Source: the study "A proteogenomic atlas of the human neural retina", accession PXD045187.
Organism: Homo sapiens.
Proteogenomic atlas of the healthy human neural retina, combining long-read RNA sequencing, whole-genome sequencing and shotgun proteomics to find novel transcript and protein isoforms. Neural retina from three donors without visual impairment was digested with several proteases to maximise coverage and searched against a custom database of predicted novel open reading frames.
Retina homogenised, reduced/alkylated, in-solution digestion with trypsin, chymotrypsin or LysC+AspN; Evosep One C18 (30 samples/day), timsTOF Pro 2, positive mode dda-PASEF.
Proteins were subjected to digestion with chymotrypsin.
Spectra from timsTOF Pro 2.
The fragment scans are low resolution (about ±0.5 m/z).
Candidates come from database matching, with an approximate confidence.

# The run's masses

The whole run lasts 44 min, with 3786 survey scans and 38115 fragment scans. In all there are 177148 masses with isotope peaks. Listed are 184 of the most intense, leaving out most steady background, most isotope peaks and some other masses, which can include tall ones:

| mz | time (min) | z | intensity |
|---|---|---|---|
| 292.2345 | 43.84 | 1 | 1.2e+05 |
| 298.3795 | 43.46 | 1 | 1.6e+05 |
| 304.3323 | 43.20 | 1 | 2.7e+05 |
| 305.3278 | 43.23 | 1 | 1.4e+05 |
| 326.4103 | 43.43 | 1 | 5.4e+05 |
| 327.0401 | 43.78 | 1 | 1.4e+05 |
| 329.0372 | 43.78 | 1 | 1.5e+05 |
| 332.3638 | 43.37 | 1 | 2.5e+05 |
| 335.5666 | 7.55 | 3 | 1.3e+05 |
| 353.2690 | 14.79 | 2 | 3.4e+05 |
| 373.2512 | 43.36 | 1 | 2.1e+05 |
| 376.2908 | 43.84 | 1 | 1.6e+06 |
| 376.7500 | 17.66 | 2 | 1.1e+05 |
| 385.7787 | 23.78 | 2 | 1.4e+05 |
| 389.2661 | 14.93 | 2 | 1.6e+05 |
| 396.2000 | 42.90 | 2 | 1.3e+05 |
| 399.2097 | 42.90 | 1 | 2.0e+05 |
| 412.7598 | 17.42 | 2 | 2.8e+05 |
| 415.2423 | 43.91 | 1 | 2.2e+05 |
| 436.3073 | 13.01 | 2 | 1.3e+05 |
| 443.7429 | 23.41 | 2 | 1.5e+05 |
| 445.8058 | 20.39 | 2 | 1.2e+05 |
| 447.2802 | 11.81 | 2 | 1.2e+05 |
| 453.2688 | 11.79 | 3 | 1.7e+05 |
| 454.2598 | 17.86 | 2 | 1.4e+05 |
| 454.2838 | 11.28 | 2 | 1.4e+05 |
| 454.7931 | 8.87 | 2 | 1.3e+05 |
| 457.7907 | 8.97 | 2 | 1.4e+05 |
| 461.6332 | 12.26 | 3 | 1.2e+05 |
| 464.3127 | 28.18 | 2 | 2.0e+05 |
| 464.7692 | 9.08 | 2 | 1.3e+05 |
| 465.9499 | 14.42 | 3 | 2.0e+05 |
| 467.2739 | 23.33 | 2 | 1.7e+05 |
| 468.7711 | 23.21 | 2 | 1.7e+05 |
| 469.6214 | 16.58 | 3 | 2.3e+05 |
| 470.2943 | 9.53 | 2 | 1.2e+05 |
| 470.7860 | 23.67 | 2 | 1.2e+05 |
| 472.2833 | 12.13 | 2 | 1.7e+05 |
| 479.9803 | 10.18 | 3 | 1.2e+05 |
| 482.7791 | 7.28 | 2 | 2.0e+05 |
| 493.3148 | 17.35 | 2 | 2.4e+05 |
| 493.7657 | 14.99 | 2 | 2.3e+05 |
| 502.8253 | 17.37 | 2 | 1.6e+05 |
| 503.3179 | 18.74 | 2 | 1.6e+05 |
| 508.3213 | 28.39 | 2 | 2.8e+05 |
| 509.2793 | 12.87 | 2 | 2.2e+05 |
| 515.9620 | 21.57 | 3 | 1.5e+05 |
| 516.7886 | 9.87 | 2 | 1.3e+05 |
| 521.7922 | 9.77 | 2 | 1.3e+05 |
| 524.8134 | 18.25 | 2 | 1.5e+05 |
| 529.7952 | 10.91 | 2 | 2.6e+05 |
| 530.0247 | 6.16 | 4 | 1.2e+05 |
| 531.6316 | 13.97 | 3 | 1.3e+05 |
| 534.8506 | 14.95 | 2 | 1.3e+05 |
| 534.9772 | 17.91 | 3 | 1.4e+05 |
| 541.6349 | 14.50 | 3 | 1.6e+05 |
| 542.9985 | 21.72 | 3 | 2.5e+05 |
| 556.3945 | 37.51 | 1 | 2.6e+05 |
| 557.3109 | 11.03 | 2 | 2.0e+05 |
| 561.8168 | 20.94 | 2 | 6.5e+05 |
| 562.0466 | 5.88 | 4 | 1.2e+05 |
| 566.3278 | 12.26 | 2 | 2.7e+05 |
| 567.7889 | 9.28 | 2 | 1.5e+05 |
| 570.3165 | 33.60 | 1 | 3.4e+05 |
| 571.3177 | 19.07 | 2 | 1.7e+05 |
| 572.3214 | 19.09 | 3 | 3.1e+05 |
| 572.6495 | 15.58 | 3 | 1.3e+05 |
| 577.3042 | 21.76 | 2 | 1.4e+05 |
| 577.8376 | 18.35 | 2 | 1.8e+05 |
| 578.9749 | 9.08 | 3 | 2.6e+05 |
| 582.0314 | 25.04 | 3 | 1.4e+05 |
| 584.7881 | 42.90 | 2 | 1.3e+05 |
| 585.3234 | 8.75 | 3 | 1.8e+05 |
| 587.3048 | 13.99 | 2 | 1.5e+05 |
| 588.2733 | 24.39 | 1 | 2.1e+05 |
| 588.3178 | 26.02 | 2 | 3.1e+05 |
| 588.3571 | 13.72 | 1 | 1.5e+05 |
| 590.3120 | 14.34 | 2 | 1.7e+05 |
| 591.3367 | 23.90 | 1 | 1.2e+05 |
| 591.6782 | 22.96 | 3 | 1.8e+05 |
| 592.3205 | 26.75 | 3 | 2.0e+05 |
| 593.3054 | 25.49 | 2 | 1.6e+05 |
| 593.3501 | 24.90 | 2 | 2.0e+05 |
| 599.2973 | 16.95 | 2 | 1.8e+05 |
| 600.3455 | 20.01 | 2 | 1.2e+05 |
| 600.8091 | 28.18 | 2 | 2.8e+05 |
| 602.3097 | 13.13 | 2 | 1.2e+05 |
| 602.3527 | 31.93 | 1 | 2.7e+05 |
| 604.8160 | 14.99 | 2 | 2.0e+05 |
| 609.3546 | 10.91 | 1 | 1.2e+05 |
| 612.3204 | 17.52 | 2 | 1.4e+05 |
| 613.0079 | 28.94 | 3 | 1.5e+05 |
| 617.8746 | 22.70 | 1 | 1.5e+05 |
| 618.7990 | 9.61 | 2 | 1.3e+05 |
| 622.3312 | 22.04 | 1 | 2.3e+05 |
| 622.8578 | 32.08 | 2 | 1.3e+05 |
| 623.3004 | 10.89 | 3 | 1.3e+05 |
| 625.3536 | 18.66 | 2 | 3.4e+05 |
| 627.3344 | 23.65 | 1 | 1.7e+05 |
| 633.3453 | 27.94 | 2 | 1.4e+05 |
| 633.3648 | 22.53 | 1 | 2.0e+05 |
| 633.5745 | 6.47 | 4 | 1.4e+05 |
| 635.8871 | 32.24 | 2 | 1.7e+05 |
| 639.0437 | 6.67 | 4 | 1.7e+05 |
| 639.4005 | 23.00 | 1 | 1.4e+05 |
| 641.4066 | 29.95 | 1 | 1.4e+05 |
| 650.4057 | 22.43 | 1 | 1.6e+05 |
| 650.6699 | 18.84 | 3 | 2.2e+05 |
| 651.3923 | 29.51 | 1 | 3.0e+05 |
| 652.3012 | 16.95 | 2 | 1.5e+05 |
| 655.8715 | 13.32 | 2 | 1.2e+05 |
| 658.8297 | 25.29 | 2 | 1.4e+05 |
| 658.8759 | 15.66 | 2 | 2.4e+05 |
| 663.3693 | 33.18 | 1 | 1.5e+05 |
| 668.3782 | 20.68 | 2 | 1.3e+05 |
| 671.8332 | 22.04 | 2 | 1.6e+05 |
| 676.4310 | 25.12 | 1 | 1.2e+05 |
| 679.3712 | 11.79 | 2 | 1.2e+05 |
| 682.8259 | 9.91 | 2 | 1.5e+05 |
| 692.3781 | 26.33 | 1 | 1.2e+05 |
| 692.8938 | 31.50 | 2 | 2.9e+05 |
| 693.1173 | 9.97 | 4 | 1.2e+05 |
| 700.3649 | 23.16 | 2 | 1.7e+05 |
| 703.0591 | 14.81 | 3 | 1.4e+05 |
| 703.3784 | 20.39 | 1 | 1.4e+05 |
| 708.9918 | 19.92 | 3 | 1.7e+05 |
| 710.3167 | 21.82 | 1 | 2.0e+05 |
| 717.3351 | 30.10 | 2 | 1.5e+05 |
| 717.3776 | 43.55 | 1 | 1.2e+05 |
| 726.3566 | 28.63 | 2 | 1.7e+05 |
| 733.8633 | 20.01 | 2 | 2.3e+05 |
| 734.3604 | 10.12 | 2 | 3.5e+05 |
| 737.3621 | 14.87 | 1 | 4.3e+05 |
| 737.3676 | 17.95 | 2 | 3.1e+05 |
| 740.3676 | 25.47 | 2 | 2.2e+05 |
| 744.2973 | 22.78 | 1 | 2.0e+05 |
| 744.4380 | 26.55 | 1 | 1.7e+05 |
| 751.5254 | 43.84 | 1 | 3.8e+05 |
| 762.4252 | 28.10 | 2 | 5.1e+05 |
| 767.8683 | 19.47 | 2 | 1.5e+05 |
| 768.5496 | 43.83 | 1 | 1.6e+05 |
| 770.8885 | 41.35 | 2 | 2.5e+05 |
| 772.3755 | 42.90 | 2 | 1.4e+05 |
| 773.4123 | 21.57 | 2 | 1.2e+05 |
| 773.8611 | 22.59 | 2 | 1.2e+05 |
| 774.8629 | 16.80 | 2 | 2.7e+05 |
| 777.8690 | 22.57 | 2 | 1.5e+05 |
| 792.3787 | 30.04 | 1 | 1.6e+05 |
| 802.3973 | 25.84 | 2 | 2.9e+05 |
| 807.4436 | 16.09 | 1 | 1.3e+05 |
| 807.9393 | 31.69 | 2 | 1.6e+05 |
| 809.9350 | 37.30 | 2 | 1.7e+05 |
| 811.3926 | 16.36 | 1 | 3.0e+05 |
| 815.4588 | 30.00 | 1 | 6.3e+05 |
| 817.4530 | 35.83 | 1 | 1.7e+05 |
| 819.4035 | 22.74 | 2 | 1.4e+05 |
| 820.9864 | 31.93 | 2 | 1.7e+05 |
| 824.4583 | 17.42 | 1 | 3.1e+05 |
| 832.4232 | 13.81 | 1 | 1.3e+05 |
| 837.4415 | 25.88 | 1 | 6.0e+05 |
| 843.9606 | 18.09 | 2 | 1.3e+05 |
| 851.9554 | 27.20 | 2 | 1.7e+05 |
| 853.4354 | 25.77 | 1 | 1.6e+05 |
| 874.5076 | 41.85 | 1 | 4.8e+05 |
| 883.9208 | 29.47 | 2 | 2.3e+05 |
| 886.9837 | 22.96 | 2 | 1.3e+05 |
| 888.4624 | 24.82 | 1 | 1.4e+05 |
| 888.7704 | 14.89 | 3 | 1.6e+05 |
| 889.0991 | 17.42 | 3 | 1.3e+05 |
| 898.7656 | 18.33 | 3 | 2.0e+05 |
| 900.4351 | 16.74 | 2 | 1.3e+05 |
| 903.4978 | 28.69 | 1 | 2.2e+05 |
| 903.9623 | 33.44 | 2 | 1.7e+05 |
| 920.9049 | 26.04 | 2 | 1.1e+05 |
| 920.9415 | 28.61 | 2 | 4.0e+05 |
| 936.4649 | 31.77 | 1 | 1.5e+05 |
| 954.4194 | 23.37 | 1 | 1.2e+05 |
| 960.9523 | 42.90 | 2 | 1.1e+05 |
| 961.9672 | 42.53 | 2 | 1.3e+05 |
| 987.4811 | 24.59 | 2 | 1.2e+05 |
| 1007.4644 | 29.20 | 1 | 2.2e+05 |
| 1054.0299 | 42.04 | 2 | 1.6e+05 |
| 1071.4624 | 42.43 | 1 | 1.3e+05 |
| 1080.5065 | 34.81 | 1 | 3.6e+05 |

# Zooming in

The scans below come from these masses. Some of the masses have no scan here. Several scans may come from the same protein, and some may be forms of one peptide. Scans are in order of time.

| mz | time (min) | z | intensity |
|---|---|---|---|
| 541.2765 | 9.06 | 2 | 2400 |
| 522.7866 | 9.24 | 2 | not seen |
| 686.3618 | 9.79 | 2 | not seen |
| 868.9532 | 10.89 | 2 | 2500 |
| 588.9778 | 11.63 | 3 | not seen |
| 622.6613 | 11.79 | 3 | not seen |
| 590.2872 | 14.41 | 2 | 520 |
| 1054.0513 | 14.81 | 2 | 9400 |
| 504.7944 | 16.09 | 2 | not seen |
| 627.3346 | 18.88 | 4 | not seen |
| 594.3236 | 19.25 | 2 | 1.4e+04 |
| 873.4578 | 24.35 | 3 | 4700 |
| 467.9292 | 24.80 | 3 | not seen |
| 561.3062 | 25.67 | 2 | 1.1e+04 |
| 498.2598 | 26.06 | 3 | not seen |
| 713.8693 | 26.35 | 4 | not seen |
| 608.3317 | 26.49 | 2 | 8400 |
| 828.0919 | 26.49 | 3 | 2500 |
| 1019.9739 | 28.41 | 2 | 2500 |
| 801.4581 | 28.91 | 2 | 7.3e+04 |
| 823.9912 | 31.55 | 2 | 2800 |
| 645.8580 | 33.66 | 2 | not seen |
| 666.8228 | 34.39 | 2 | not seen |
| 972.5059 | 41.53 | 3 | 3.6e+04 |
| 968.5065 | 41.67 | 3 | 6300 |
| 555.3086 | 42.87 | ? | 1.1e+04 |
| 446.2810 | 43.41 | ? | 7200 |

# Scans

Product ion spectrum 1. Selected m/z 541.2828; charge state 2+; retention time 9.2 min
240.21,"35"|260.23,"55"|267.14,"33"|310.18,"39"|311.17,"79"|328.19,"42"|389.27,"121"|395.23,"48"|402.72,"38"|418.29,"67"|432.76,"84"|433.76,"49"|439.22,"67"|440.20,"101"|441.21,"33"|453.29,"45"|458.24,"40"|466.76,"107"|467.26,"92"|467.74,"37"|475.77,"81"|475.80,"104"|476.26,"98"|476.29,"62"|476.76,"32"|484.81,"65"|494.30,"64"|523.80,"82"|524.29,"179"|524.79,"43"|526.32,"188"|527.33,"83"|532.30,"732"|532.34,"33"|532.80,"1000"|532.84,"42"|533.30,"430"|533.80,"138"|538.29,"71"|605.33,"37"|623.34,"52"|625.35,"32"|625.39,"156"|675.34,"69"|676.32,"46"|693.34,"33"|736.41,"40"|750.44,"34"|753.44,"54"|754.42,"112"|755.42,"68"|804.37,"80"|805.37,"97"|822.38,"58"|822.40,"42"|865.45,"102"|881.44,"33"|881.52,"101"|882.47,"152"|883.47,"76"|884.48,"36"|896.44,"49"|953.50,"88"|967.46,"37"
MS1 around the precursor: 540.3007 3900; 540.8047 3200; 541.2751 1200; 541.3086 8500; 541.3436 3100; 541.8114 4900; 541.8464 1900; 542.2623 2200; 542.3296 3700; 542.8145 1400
Peak identities: 260.23 [y2] | 310.18 [b3-H2O] | 311.17 [b3-NH3] | 328.19 [b3] | 389.27 [y3] | 432.76 [y7-H2O^2] | 439.22 [b4-H2O] | 440.20 [b4-NH3] | 441.21 [b4-NH3+i] | 475.80 [b8^2] | 526.32 [y4] | 527.33 [y4+i] | 532.30 [parent-H2O^2] | 538.29 [b5-H2O] | 625.39 [y5] | 675.34 [b6-H2O] | 693.34 [b6] | 736.41 [y6-H2O] | 754.42 [y6] | 755.42 [y6+i] | 804.37 [b7-H2O] | 805.37 [b7-NH3] | 822.38 [b7] | 865.45 [y7-NH3] | 882.47 [y7] | 883.47 [y7+i] | 953.50 [y8]
Top hit: QAQEVHEKL - 99%

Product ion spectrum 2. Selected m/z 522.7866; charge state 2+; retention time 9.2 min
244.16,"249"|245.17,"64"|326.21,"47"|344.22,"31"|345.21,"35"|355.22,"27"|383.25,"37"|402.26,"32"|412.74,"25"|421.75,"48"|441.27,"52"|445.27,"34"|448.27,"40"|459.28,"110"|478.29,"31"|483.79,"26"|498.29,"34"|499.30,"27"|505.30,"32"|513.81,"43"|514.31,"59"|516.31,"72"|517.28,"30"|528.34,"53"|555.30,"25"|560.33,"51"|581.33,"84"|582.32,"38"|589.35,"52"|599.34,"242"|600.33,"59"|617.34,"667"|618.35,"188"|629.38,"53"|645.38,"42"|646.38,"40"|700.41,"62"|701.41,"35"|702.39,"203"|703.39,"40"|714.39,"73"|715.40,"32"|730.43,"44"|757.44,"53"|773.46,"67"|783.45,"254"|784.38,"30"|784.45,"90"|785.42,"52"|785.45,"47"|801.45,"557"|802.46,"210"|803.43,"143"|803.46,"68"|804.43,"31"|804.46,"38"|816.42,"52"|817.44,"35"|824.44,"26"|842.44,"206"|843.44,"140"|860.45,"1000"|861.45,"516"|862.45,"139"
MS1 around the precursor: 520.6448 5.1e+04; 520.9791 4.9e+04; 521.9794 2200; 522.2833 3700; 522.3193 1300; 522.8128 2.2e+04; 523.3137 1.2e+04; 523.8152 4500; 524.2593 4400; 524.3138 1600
Peak identities: 244.16 [y2] | 345.21 [y3] | 528.34 [b6] | 629.38 [b7] | 645.38 [y6] | 700.41 [b8] | 701.41 [b8+i] | 702.39 [y7] | 703.39 [y7+i] | 783.45 [b9-H2O] | 801.45 [b9] | 802.46 [b9+i] | 803.43 [y8] | 842.44 [y9-H2O] | 860.45 [y9] | 861.45 [y9+i]
Top hit: AIGTGKTATPQ - 98%

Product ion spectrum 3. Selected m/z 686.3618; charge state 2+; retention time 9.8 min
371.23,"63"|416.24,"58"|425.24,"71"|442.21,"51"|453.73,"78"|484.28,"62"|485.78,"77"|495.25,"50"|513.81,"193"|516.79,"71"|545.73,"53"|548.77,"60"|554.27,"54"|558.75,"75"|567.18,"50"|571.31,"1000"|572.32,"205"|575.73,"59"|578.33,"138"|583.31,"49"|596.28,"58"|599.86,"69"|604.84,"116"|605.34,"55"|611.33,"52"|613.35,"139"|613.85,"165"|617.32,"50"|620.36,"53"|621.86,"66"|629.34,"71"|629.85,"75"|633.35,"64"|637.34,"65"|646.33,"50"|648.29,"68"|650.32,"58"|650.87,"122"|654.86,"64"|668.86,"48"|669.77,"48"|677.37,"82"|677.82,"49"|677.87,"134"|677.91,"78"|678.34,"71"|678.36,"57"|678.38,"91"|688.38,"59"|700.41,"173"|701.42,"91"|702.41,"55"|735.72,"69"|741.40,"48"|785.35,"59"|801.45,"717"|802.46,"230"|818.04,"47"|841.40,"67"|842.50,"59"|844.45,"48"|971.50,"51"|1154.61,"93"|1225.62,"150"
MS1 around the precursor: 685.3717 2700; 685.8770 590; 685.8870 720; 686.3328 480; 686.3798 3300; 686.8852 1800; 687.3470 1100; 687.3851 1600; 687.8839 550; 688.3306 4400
Relative to scan 2, this peptide measures about 327.15 Da heavier. The peaks in common include scan 2's b7, b8 and b9. Moved by the same mass: that scan's y2 to 571.31 (y5 here).
Peak identities: 513.81 [b11^2] | 554.27 [y5-NH3] | 571.31 [y5] | 572.32 [y5+i] | 611.33 [b7-H2O] | 613.35 [b13^2] | 629.34 [b7] | 650.87 [y13^2] | 677.37 [parent-H2O^2] | 700.41 [b8] | 701.42 [b8+i] | 801.45 [b9] | 802.46 [b9+i] | 844.45 [y8] | 1154.61 [b12] | 1225.62 [b13]
Top hit: AIGTGKTATPQQAQ - 99%

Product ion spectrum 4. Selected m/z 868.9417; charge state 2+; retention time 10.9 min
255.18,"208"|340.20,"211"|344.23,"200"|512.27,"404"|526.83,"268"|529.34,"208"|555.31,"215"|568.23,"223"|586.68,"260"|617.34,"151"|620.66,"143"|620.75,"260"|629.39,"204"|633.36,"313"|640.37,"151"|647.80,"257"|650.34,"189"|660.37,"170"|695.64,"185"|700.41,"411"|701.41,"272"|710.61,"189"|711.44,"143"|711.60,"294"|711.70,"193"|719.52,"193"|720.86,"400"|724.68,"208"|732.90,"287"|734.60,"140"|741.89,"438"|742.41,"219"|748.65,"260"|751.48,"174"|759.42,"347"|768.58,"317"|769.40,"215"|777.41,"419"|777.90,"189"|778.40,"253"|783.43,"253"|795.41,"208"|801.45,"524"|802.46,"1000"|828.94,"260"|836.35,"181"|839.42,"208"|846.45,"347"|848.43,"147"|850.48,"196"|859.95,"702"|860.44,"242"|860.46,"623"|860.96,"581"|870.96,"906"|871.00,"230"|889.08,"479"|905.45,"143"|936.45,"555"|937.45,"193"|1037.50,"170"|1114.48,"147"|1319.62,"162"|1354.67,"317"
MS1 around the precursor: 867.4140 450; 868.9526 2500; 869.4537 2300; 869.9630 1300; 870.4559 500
Against scan 3, this peptide measures about 365.16 Da heavier. Shared peaks include scan 3's b7, b8 and b9. Shifted by that mass: that scan's y5 to 936.45 (y8 here).
Peak identities: 255.18 [y2] | 512.27 [y4] | 629.39 [b7] | 700.41 [b8] | 741.89 [b15^2] | 748.65 [y14^2] | 783.43 [b9-H2O] | 801.45 [b9] | 839.42 [y7] | 859.95 [parent-H2O^2] | 936.45 [y8] | 937.45 [y8+i] | 1037.50 [y9]
Top hit: AIGTGKTATPQQAQEVH - 90%

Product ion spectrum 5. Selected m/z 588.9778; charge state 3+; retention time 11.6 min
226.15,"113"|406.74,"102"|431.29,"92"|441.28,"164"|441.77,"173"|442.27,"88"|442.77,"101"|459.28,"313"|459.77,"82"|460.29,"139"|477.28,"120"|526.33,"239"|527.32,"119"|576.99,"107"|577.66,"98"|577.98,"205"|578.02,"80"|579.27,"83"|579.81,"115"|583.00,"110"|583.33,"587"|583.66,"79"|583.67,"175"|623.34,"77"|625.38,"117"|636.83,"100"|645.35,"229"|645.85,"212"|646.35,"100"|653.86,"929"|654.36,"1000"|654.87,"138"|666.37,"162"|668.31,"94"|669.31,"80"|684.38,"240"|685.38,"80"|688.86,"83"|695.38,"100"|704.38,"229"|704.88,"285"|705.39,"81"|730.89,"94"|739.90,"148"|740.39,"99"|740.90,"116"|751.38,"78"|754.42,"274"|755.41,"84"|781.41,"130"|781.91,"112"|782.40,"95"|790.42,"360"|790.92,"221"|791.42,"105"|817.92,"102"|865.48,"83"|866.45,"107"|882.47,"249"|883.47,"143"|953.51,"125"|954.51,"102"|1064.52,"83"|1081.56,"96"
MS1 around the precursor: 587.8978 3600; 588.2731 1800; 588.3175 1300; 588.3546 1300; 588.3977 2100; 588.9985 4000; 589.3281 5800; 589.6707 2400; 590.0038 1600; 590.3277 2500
Compared with scan 1, the neutral mass is about 683.36 Da heavier. Shared peaks include scan 1's y4, y5, y6, y7 and y8.
Peak identities: 406.74 [b8^2] | 431.29 [a5] | 441.28 [b5-H2O] | 459.28 [b5] | 477.28 [y8^2] | 526.33 [y4] | 583.33 [parent-H2O^3] | 625.38 [y5] | 653.86 [y11^2] | 666.37 [b7-H2O] | 684.38 [b7] | 685.38 [b7+i] | 688.86 [b13^2] | 704.38 [y12^2] | 739.90 [y13^2] | 754.42 [y6] | 755.41 [y6+i] | 790.42 [y14^2] | 865.48 [y7-NH3 or b9-H2O] | 882.47 [y7] | 953.51 [y8] | 1081.56 [y9]
Top hit: GKTATPQQAQEVHEKL - 99%

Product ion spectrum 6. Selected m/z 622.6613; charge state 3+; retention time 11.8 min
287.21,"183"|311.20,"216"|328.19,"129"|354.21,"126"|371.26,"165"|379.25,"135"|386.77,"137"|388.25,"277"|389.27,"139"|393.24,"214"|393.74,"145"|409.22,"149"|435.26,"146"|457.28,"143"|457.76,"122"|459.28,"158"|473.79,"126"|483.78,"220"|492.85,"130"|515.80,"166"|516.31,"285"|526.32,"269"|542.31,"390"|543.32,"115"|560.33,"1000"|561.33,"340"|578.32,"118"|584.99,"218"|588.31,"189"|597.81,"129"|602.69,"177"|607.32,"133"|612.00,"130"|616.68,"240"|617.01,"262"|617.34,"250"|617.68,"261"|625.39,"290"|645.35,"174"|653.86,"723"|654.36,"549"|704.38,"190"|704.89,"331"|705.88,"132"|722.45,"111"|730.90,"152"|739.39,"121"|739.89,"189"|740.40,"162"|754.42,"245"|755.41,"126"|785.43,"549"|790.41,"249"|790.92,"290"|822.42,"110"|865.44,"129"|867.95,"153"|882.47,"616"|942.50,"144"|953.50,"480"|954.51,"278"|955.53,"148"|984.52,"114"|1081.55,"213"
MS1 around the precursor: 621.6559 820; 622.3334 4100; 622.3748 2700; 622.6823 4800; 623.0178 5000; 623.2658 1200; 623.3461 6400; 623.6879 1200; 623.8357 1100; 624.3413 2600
Relative to scan 5, this peptide measures about 101.05 Da heavier. The peaks in common include that scan's y5, y6, y7, y8, y9, y11^2, y12^2 and y14^2. Moved by the same mass, divided by the ion's charge: that scan's b5 to 560.33 (b6 here), b7 to 785.43 (b8 here), b8^2 to 457.28 (b9^2 here), b13^2 to 739.39 (b14^2 here).
Peak identities: 287.21 [b3] | 371.26 [y3-H2O or b4-NH3] | 388.25 [b4] | 389.27 [y3] | 393.24 [b8^2] | 457.28 [b9^2] | 459.28 [b5] | 492.85 [b10^2] | 526.32 [y4] | 542.31 [b6-H2O] | 560.33 [b6] | 561.33 [b6+i] | 617.01 [parent-H2O^3] | 625.39 [y5] | 653.86 [y11^2] | 704.38 [y12^2] | 739.39 [b14^2] | 754.42 [y6] | 755.41 [y6+i] | 785.43 [b8] | 790.41 [y14^2] | 865.44 [y7-NH3] | 867.95 [b16^2] | 882.47 [y7] | 953.50 [y8] | 954.51 [y8+i] | 984.52 [b10] | 1081.55 [y9]
Top hit: TGKTATPQQAQEVHEKL - 99%

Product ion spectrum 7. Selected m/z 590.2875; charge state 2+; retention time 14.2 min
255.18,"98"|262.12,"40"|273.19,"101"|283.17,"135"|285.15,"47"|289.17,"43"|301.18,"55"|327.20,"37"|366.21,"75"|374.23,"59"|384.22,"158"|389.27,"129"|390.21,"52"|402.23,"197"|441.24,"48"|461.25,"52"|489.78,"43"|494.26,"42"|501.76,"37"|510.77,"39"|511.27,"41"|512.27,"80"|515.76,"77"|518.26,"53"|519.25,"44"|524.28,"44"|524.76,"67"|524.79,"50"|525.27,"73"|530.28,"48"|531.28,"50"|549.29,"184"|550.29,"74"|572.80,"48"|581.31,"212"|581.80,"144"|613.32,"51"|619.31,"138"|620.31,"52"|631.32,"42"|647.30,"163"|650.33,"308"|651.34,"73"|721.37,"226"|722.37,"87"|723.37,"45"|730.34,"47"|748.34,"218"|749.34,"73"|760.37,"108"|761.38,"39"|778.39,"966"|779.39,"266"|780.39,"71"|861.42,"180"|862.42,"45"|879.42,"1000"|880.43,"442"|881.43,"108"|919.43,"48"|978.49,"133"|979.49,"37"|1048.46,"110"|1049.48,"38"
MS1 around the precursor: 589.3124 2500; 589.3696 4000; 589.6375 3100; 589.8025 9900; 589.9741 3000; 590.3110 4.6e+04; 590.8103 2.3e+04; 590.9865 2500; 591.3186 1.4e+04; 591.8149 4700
Peak identities: 273.19 [a4] | 283.17 [b4-H2O] | 301.18 [b4] | 374.23 [a5] | 384.22 [b5-H2O] | 389.27 [y3] | 402.23 [b5] | 441.24 [b6-H2O] | 489.78 [y9^2] | 512.27 [b7-H2O] | 530.28 [b7] | 531.28 [y4-H2O] | 549.29 [y4] | 550.29 [y4+i] | 581.31 [parent-H2O^2] | 613.32 [b8-H2O] | 631.32 [b8] | 650.33 [y5] | 651.34 [y5+i] | 721.37 [y6] | 722.37 [y6+i] | 760.37 [y7-H2O] | 778.39 [y7] | 779.39 [y7+i] | 861.42 [y8-H2O] | 879.42 [y8] | 880.43 [y8+i] | 919.43 [b10] | 978.49 [y9] | 979.49 [y9+i] | 1048.46 [b11] | 1049.48 [b11+i]
Top hit: GGSVTGATC(cam)KEL - 99%

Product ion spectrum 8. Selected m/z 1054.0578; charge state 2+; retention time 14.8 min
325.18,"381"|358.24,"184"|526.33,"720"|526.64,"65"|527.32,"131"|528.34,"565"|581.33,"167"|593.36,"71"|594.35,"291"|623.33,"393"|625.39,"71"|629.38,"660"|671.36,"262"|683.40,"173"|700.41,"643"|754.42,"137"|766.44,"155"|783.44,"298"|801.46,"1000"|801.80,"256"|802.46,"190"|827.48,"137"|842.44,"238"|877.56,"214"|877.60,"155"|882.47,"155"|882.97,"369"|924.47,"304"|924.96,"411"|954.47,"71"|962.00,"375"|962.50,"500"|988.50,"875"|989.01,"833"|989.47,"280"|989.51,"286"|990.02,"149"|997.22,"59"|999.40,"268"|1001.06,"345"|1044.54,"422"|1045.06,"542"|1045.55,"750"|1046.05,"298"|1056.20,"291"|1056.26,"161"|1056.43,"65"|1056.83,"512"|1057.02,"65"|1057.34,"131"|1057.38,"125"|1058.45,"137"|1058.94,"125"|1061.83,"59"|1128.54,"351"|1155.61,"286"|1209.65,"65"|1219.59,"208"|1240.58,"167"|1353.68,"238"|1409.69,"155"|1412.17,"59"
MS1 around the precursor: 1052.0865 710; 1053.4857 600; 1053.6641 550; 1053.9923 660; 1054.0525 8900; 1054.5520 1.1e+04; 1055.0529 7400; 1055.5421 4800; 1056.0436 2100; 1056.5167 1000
Relative to scan 6, the neutral mass is about 241.14 Da heavier. Recurring here: scan 6's y4, y5, y6 and y7. Shifted by that mass, divided by the ion's charge: scan 6's b3 to 528.34 (b6 here), b4 to 629.38 (b7 here), b5 to 700.41 (b8 here), b6 to 801.46 (b9 here), b16^2 to 988.50 (b19^2 here).
Peak identities: 325.18 [b4-H2O] | 526.33 [y4] | 528.34 [b6] | 625.39 [y5] | 629.38 [b7] | 683.40 [b8-NH3] | 700.41 [b8] | 754.42 [y6] | 783.44 [b9-H2O] | 801.46 [b9] | 882.47 [y7] | 882.97 [y16^2] | 924.47 [b18^2 or y17-H2O^2] | 962.50 [y18^2] | 988.50 [b19^2] | 1045.55 [parent-H2O^2] | 1209.65 [y10] | 1353.68 [b14]
Top hit: AIGTGKTATPQQAQEVHEKL - 99%

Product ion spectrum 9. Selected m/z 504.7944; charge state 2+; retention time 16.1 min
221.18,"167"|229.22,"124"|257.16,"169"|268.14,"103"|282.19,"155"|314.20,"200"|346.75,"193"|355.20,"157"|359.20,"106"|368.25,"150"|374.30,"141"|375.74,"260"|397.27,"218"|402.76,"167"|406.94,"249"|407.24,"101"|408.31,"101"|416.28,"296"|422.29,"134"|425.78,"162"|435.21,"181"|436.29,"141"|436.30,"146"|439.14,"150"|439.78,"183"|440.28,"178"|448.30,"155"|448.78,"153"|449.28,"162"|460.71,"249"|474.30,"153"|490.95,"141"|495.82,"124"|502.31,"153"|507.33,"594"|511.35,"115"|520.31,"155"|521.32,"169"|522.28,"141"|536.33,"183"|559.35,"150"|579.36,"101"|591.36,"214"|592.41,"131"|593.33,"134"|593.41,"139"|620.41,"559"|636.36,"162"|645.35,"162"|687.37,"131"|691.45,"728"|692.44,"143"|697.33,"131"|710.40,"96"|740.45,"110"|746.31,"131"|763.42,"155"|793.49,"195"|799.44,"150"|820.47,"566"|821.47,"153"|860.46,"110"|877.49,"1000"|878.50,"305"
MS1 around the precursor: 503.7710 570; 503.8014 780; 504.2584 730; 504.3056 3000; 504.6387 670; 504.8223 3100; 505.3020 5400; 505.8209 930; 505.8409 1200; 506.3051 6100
Peak identities: 282.19 [b3-NH3] | 408.31 [a4] | 436.30 [b4] | 495.82 [parent-H2O^2] | 502.31 [y5] | 507.33 [b5] | 620.41 [b6] | 691.45 [b7] | 692.44 [b7+i] | 710.40 [y7] | 763.42 [y8-H2O] | 820.47 [b8] | 821.47 [b8+i] | 860.46 [b9-NH3] | 877.49 [b9] | 878.50 [b9+i]
Top hit: KVAHALAEGL - 99%

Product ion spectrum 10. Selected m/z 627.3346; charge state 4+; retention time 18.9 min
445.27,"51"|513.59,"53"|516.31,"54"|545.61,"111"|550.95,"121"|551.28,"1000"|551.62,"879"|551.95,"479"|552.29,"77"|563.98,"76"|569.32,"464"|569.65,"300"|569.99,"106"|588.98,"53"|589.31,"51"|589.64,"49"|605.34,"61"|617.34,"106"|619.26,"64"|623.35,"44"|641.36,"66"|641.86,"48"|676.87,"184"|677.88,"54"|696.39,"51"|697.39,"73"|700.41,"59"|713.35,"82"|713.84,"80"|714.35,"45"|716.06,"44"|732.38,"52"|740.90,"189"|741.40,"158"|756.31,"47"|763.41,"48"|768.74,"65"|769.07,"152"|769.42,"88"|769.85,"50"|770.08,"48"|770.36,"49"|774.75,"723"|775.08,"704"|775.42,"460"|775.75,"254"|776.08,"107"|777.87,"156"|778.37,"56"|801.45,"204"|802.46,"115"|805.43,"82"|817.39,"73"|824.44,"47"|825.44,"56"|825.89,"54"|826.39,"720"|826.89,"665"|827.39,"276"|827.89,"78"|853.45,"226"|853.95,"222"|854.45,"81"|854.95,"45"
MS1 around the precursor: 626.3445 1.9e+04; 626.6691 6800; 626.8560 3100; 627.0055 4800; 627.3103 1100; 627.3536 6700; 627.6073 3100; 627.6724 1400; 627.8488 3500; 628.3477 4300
Peak identities: 676.87 [y11^2] | 700.41 [b8] | 740.90 [y12^2] | 774.75 [y21^3] | 801.45 [b9] | 802.46 [b9+i] | 853.45 [y14^2]
Top hit: AIGTGKTATPQQAQEVHEKLRGW - 90%

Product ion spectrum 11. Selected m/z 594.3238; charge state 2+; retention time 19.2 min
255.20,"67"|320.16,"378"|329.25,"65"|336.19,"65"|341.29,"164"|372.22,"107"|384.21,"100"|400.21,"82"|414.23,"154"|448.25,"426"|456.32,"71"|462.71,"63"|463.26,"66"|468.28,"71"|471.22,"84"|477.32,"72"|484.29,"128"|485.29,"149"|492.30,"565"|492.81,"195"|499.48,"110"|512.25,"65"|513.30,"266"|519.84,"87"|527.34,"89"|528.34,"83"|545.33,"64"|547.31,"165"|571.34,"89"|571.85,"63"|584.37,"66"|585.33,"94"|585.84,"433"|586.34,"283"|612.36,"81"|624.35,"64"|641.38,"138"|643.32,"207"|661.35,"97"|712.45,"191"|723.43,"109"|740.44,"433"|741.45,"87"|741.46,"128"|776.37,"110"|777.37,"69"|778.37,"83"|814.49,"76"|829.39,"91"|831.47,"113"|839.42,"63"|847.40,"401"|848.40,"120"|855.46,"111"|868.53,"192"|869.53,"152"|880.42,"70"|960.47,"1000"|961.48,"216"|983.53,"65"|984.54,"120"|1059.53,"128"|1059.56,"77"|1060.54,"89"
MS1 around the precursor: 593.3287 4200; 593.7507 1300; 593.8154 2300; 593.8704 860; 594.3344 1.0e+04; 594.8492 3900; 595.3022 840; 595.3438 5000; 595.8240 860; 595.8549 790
Peak identities: 320.16 [y2] | 341.29 [b3] | 448.25 [y3] | 492.30 [b9^2] | 527.34 [b5] | 547.31 [y4] | 585.33 [parent-H2O^2] | 624.35 [b6-NH3] | 641.38 [b6] | 643.32 [y5-H2O] | 661.35 [y5] | 712.45 [a7] | 723.43 [b7-NH3] | 740.44 [b7] | 741.45 [b7+i] | 776.37 [y6] | 777.37 [y6+i] | 829.39 [y7-H2O] | 847.40 [y7] | 848.40 [y7+i] | 868.53 [b8] | 960.47 [y8] | 961.48 [y8+i] | 983.53 [b9] | 1059.53 [y9]
Top hit: KVIADNVKDW - 99%

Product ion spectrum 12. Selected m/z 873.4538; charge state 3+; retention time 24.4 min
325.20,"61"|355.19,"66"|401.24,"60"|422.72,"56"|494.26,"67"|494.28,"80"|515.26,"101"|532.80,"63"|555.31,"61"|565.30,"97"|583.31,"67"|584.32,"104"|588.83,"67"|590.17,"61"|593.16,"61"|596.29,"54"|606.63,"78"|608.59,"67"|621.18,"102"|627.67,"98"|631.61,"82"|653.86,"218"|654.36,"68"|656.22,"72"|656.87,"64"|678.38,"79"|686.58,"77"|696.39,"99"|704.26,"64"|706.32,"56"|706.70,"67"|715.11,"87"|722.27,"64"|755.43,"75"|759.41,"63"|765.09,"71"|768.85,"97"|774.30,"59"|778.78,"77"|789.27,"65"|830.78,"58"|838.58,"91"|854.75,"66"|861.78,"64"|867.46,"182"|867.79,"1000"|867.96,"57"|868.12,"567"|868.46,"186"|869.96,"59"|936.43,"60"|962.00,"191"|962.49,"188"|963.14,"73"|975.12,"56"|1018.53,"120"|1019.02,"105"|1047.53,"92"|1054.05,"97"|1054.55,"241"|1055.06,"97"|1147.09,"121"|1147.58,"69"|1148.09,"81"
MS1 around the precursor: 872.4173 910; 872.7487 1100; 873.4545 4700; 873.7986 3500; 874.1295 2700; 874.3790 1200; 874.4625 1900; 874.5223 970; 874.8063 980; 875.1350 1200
Peak identities: 494.28 [b4-H2O] | 565.30 [b5-H2O] | 583.31 [b5] | 653.86 [y11^2] | 656.87 [b13^2] | 678.38 [b6-H2O] | 696.39 [b6] | 867.79 [parent-H2O^3] | 962.00 [y18^2] | 1018.53 [y19^2] | 1047.53 [b20^2] | 1054.55 [y20^2] | 1147.09 [y21^2]
Top hit: EPVWAIGTGKTATPQQAQEVHEKL - 90%

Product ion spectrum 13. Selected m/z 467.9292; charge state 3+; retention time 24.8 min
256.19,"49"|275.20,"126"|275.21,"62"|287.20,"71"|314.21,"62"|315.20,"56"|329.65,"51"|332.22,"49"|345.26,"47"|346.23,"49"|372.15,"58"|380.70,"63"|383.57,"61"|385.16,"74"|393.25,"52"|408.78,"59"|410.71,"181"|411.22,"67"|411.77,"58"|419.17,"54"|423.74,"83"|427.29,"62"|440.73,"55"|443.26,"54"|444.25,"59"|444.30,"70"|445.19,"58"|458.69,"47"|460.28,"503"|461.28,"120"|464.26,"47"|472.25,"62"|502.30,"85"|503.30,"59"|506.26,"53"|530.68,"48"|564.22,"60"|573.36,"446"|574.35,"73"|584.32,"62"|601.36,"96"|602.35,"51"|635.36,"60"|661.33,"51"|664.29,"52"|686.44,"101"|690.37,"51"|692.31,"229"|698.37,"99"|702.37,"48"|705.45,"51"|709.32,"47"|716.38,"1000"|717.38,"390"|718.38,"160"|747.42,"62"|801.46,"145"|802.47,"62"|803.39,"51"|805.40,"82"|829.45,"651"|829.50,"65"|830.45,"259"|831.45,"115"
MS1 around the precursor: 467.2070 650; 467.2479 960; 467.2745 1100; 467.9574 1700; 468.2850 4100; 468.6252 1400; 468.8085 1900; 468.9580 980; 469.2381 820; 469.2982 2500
Peak identities: 275.20 [y2] | 346.23 [y3] | 443.26 [y4-NH3] | 460.28 [y4] | 461.28 [y4+i] | 502.30 [b4] | 573.36 [y5] | 574.35 [y5+i] | 584.32 [b5-NH3] | 601.36 [b5] | 602.35 [b5+i] | 686.44 [y6] | 698.37 [b6-H2O] | 716.38 [b6] | 717.38 [b6+i] | 801.46 [y7] | 802.47 [y7+i] | 829.45 [b7]
Top hit: KPEFVDIINAKQ - 99%

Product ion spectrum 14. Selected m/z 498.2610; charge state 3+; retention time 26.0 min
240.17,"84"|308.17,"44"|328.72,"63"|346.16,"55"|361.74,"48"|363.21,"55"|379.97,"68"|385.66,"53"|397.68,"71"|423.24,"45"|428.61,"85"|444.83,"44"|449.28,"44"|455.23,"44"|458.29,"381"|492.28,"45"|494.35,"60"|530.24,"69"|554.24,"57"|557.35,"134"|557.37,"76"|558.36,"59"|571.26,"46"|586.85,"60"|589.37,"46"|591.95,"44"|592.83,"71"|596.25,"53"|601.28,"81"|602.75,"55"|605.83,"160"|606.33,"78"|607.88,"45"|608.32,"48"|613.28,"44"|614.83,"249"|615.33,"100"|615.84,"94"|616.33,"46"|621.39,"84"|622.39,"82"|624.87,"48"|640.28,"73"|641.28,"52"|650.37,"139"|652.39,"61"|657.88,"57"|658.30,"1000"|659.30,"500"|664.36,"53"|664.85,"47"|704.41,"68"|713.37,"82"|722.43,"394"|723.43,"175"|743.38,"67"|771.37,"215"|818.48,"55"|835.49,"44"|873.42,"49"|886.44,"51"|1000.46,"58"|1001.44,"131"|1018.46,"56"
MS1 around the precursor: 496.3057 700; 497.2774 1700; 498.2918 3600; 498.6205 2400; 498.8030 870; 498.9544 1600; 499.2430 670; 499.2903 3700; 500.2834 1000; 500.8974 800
Peak identities: 361.74 [y6^2] | 530.24 [b4] | 601.28 [b5] | 605.83 [b11-H2O^2] | 614.83 [b11^2] | 621.39 [y5] | 624.87 [y11^2] | 640.28 [b6-H2O] | 658.30 [b6] | 659.30 [b6+i] | 664.36 [b12^2] | 722.43 [y6] | 723.43 [y6+i] | 771.37 [b7] | 835.49 [y7] | 1001.44 [b9]
Top hit: DEREAGITEKVVF - 99%

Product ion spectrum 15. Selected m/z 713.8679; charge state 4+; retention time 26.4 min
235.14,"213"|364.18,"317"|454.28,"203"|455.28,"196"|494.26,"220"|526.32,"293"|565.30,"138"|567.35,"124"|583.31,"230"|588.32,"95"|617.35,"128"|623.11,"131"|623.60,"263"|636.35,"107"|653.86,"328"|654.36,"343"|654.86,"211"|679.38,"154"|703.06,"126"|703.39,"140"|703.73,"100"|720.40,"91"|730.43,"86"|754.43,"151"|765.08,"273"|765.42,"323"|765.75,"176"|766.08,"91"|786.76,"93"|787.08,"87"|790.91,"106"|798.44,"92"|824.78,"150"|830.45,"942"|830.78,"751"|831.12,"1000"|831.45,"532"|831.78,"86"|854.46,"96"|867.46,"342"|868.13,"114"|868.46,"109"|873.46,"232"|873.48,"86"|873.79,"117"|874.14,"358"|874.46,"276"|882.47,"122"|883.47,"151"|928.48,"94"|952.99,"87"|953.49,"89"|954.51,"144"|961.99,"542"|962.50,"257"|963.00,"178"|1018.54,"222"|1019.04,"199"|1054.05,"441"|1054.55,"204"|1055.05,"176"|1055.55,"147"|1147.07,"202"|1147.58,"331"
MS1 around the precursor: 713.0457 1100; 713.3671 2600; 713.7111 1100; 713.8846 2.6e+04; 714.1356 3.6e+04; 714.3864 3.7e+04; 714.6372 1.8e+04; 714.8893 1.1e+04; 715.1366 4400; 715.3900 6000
Against scan 12, this peptide measures about 234.10 Da heavier. Recurring here: that scan's y11^2, y18^2, y19^2 and y21^2.
Peak identities: 235.14 [b2] | 364.18 [b3] | 526.32 [y4] | 653.86 [y11^2] | 703.39 [y20^3] | 754.43 [y6] | 765.08 [b15-H2O^2 or y21^3] | 798.44 [y22^3] | 830.45 [y23^3] | 854.46 [y15^2] | 882.47 [y7] | 883.47 [y16^2] | 953.49 [y8] | 961.99 [y18^2] | 1018.54 [y19^2] | 1054.05 [y20^2] | 1147.58 [y21^2]
Top hit: AYEPVWAIGTGKTATPQQAQEVHEKL - 99%

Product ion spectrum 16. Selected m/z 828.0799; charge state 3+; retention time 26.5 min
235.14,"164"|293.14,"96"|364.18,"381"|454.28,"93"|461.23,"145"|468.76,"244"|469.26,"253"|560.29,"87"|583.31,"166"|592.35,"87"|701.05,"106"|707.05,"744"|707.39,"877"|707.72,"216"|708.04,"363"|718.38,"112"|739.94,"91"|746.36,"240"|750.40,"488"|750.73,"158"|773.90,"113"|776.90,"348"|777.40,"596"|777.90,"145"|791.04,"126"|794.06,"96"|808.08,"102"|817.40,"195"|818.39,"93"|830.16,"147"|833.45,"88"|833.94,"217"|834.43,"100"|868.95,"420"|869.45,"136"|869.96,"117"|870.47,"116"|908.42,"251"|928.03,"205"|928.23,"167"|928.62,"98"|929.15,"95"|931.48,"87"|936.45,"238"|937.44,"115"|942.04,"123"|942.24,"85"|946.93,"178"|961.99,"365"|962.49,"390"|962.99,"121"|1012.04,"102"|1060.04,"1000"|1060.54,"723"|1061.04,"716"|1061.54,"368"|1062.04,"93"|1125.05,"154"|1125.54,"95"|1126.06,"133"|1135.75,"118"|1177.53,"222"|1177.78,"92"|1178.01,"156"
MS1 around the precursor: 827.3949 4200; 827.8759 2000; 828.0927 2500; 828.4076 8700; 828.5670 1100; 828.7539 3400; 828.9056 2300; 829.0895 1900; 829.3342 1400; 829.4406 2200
Against scan 15, the neutral mass is about 370.22 Da lighter. The peaks in common include scan 15's b2 and b3. Moved by the same mass, divided by the ion's charge: scan 15's y8 to 583.31 (y5 here), y11^2 to 468.76 (y8^2 here), y18^2 to 776.90 (y15^2 here), y19^2 to 833.45 (y16^2 here), y20^2 to 868.95 (y17^2 here).
Peak identities: 235.14 [b2] | 364.18 [b3] | 461.23 [b4] | 468.76 [y8^2] | 560.29 [b5] | 583.31 [y5] | 707.39 [y20^3] | 718.38 [a6] | 746.36 [b6] | 750.40 [y21^3] | 773.90 [b15^2] | 776.90 [y15^2] | 817.40 [b7] | 818.39 [b7+i] | 833.45 [y16^2] | 868.95 [y17^2] | 936.45 [y8] | 937.44 [y8+i] | 962.49 [y18^2] | 1060.04 [y20^2] | 1125.05 [y21^2]
Top hit: AYEPVWAIGTGKTATPQQAQEVH - 90%

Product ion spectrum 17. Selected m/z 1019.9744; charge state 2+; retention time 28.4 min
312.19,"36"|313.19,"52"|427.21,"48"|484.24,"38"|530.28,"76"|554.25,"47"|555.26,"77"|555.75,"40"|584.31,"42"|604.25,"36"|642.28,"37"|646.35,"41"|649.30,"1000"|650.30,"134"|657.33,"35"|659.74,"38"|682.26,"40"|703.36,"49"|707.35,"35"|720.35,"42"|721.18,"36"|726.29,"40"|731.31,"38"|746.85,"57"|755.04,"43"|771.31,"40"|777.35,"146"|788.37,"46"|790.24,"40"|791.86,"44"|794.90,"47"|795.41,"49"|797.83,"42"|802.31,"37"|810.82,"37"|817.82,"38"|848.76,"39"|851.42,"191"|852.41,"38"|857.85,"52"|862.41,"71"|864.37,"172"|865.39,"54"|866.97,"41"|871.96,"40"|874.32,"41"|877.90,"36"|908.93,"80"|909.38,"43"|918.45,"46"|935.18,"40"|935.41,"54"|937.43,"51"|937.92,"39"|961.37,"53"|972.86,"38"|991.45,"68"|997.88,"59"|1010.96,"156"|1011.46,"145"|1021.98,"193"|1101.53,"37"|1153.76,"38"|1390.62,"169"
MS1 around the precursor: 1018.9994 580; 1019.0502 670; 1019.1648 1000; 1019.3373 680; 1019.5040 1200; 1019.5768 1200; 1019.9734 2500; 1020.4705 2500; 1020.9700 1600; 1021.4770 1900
Peak identities: 649.30 [y6] | 650.30 [y6+i] | 777.35 [y7] | 851.42 [b17^2] | 862.41 [b9] | 864.37 [y8] | 865.39 [y8+i] | 918.45 [y9-NH3] | 935.41 [y9] | 991.45 [b10] | 1010.96 [parent-H2O^2] | 1390.62 [b14]
Top hit: GSVTGATC(cam)KELASQPDVDGF - 80%; GGSVTGATCKELASQPDVDGF - 10%
Another sequence also explains some of the peaks.

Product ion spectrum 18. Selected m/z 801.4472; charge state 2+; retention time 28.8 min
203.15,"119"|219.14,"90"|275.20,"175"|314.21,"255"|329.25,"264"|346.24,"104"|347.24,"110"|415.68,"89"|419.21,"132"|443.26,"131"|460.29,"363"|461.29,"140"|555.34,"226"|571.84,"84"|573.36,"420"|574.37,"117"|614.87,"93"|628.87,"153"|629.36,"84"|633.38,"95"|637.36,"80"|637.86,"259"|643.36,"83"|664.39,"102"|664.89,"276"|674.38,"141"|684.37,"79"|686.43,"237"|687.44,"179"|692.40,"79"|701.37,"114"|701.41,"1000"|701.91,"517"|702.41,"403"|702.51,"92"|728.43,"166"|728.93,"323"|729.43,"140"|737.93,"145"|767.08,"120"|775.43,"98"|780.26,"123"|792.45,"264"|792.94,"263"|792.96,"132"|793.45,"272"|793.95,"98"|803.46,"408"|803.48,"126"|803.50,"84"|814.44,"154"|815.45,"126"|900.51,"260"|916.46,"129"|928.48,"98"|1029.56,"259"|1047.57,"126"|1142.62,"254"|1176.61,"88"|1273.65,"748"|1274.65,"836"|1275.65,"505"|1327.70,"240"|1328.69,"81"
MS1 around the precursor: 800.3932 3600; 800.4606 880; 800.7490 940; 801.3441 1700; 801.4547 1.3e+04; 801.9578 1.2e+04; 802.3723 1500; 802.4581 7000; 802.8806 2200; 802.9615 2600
Relative to scan 13, the neutral mass is about 200.11 Da heavier. Shared peaks include scan 13's y2, y3, y4, y5 and y6. Shifted by that mass: scan 13's b6 to 916.46 (b8 here), b7 to 1029.56 (b9 here).
Peak identities: 275.20 [y2] | 329.25 [b3] | 346.24 [y3] | 443.26 [y4-NH3] | 460.29 [y4] | 461.29 [y4+i] | 555.34 [b5] | 573.36 [y5] | 574.37 [y5+i] | 637.36 [y11^2] | 664.39 [b12^2] | 674.38 [a6] | 684.37 [b6-H2O] | 686.43 [y6] | 692.40 [y12-H2O^2] | 701.41 [y12^2] | 728.43 [b13^2] | 792.45 [parent-H2O^2] | 900.51 [y8] | 916.46 [b8] | 1029.56 [b9] | 1047.57 [y9] | 1142.62 [b10] | 1176.61 [y10] | 1273.65 [y11] | 1327.70 [b12] | 1328.69 [b12+i]
Top hit: SLKPEFVDIINAKQ - 99%

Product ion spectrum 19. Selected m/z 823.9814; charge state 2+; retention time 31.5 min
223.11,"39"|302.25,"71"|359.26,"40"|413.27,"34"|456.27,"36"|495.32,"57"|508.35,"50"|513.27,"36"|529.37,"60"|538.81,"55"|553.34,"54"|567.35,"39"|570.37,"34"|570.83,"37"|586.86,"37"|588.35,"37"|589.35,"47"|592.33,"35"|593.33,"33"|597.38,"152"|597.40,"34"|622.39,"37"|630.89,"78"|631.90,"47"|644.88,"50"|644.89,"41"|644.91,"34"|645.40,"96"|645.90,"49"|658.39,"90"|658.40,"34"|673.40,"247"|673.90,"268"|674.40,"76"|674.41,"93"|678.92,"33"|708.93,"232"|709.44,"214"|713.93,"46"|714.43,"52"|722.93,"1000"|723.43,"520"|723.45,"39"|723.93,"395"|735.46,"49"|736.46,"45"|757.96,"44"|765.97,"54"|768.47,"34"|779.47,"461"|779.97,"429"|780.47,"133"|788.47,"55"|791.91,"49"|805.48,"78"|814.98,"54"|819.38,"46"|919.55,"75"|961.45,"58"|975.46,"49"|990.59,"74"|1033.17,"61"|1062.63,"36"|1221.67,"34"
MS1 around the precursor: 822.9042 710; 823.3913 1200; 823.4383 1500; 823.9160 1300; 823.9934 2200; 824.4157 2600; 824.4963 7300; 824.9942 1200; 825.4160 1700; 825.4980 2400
Peak identities: 302.25 [y3] | 359.26 [y4] | 508.35 [b5-H2O] | 529.37 [y6] | 597.38 [b6] | 658.39 [y7] | 673.40 [b14^2] | 722.93 [b15^2] | 779.47 [b16^2] | 788.47 [b8-NH3] | 805.48 [b8] | 814.98 [parent-H2O^2]
Top hit: IGQKVAHALAEGLGVIA - 99%

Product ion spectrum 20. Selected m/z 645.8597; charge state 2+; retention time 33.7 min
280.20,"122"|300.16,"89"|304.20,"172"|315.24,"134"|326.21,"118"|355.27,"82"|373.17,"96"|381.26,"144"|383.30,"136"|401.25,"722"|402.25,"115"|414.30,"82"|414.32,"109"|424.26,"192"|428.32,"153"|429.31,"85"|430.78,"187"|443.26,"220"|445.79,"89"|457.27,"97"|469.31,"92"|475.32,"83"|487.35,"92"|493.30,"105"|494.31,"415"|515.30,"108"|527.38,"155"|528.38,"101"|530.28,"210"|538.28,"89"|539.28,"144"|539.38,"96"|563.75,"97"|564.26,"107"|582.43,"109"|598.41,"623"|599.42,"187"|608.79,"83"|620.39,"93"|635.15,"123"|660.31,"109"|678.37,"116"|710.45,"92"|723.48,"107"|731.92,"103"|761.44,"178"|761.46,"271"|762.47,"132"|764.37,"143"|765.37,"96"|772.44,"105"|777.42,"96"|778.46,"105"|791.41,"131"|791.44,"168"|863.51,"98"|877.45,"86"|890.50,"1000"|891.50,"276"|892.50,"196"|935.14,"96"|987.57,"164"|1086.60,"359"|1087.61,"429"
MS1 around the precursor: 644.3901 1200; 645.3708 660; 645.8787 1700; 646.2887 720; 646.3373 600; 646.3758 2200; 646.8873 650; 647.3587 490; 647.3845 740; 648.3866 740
Peak identities: 304.20 [y2] | 315.24 [b3] | 401.25 [y3] | 402.25 [y3+i] | 414.32 [b4] | 494.31 [b9^2] | 527.38 [b5] | 530.28 [y4] | 598.41 [b6] | 599.42 [b6+i] | 761.46 [b7] | 762.47 [b7+i] | 764.37 [y6] | 877.45 [y7] | 890.50 [b8] | 891.50 [b8+i] | 987.57 [b9] | 1086.60 [b10]
Top hit: SKVVLAYEPVW - 99%

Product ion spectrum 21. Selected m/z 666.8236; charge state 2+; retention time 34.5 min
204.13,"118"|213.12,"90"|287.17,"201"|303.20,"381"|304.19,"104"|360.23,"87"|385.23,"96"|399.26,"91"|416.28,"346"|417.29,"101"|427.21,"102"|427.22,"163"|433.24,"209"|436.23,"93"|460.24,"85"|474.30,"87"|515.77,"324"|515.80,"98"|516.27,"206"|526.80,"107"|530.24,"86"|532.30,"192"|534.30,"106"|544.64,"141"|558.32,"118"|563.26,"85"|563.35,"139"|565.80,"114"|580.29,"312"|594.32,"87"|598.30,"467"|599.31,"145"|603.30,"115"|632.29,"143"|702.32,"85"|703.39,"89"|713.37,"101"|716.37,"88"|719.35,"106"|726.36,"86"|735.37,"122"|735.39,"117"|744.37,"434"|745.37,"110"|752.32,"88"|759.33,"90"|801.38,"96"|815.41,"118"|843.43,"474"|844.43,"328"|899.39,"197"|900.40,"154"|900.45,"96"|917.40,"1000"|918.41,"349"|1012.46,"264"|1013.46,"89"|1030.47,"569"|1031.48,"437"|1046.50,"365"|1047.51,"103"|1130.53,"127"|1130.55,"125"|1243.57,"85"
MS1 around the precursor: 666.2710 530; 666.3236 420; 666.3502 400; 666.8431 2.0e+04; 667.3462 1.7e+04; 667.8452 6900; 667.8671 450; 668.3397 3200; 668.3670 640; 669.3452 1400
Peak identities: 204.13 [y3] | 287.17 [b3] | 303.20 [y4] | 416.28 [y5] | 417.29 [y5+i] | 563.35 [y6] | 580.29 [b6-H2O] | 598.30 [b6] | 599.31 [b6+i] | 713.37 [b7] | 735.37 [y8] | 752.32 [b8-H2O] | 899.39 [b9-H2O] | 917.40 [b9] | 918.41 [b9+i] | 1012.46 [b10-H2O] | 1030.47 [b10] | 1031.48 [b10+i] | 1046.50 [y11] | 1047.51 [y11+i] | 1243.57 [b13]
Top hit: ASQPDVDGFLVGGA - 99%

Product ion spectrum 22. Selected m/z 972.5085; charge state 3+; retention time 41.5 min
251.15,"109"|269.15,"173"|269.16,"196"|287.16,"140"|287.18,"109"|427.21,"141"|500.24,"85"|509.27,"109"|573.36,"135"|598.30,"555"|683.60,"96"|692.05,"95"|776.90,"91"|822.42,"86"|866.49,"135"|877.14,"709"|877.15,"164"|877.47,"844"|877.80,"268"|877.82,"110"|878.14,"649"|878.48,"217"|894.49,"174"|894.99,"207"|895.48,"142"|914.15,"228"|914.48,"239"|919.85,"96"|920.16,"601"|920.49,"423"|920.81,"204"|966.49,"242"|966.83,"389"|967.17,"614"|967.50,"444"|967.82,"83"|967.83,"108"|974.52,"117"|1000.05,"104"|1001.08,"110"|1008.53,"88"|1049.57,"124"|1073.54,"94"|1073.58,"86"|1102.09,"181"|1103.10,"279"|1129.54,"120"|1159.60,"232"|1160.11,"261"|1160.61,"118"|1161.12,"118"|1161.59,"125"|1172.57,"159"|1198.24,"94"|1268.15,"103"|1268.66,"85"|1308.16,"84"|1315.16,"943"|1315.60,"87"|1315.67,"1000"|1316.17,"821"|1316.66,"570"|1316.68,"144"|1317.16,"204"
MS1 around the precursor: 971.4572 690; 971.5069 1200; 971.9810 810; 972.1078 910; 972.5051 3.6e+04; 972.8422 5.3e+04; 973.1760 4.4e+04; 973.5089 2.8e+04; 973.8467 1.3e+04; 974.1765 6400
Peak identities: 269.16 [b3-H2O] | 287.16 [b3] | 573.36 [y5] | 598.30 [b6] | 822.42 [b17^2] | 877.47 [y25^3] | 920.16 [y26^3] | 966.83 [parent-H2O^3] | 1008.53 [b20^2] | 1073.54 [y20^2] | 1102.09 [y21^2] | 1129.54 [b11] | 1160.11 [y22^2] | 1172.57 [b23^2] | 1315.67 [y25^2]
Top hit: ASQPDVDGFLVGGASLKPEFVDIINAKQ - 90%

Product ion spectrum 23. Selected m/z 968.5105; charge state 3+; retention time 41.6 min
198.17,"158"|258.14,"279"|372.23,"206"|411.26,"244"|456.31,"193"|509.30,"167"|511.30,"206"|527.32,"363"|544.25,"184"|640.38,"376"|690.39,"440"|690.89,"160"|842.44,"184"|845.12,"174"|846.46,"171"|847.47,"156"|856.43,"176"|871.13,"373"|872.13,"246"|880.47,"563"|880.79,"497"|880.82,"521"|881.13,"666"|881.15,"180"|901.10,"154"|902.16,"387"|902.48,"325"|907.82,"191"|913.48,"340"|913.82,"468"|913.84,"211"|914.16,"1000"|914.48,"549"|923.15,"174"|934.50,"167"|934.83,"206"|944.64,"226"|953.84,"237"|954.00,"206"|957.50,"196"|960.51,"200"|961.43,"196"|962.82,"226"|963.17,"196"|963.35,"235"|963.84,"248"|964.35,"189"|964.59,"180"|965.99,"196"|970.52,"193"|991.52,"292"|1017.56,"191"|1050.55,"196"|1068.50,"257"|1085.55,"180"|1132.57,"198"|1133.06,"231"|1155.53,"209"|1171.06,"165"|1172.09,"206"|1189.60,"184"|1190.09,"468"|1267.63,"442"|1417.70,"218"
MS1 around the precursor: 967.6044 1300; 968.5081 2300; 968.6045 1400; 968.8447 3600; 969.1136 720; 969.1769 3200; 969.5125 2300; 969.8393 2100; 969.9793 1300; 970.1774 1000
Peak identities: 258.14 [b3] | 509.30 [b6-H2O] | 527.32 [b6] | 640.38 [b7] | 690.39 [b20^3] | 880.47 [b25^3] | 902.16 [y25^3] | 913.82 [b26^3] | 923.15 [y16-H2O^2] | 960.51 [y17^2] | 963.35 [y9] | 1132.57 [y20^2] | 1189.60 [y21^2] | 1267.63 [y23^2]
Top hit: AEGLGVIAC(cam)IGEKLDEREAGITEKVVF - 90%

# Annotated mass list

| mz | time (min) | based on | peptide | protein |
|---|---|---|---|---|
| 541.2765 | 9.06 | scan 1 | QAQEVHEKL | TPI1 |
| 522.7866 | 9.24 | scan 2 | AIGTGKTATPQ | TPI1 |
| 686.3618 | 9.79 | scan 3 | AIGTGKTATPQQAQ | TPI1 |
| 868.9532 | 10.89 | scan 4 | AIGTGKTATPQQAQEVH | TPI1 |
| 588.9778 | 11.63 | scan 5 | GKTATPQQAQEVHEKL | TPI1 |
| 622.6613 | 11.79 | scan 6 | TGKTATPQQAQEVHEKL | TPI1 |
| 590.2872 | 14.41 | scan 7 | GGSVTGATC(cam)KEL | TPI1 |
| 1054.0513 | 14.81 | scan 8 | AIGTGKTATPQQAQEVHEKL | TPI1 |
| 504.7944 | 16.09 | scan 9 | KVAHALAEGL | TPI1 |
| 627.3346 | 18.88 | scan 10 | AIGTGKTATPQQAQEVHEKLRGW | TPI1 |
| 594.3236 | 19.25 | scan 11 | KVIADNVKDW | TPI1 |
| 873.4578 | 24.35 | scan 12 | EPVWAIGTGKTATPQQAQEVHEKL | TPI1 |
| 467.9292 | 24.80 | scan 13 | KPEFVDIINAKQ | TPI1 |
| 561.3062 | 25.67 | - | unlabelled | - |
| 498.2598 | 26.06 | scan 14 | DEREAGITEKVVF | TPI1 |
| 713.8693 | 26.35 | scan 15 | AYEPVWAIGTGKTATPQQAQEVHEKL | TPI1 |
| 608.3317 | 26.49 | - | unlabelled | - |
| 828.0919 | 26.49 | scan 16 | AYEPVWAIGTGKTATPQQAQEVH | TPI1 |
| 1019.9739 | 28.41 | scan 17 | GSVTGATC(cam)KELASQPDVDGF (uncertain) | - |
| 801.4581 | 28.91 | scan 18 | SLKPEFVDIINAKQ | TPI1 |
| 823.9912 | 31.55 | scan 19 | IGQKVAHALAEGLGVIA | TPI1 |
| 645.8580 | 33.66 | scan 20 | SKVVLAYEPVW | TPI1 |
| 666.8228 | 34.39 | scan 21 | ASQPDVDGFLVGGA | TPI1 |
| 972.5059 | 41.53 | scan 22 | ASQPDVDGFLVGGASLKPEFVDIINAKQ | TPI1 |
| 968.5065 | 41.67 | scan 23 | AEGLGVIAC(cam)IGEKLDEREAGITEKVVF | TPI1 |
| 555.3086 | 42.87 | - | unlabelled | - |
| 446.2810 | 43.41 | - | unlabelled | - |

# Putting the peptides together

- Scans 1, 2, 3, 4, 5, 6, 7, 8, 9, 10, 11, 12, 13, 14, 15, 16, 18, 19, 20, 21, 22 and 23: 22 peptides of Triosephosphate isomerase (TPI1, P60174). These scans cover residues 110-145, 149-192 and 210-249 of its 249 residues.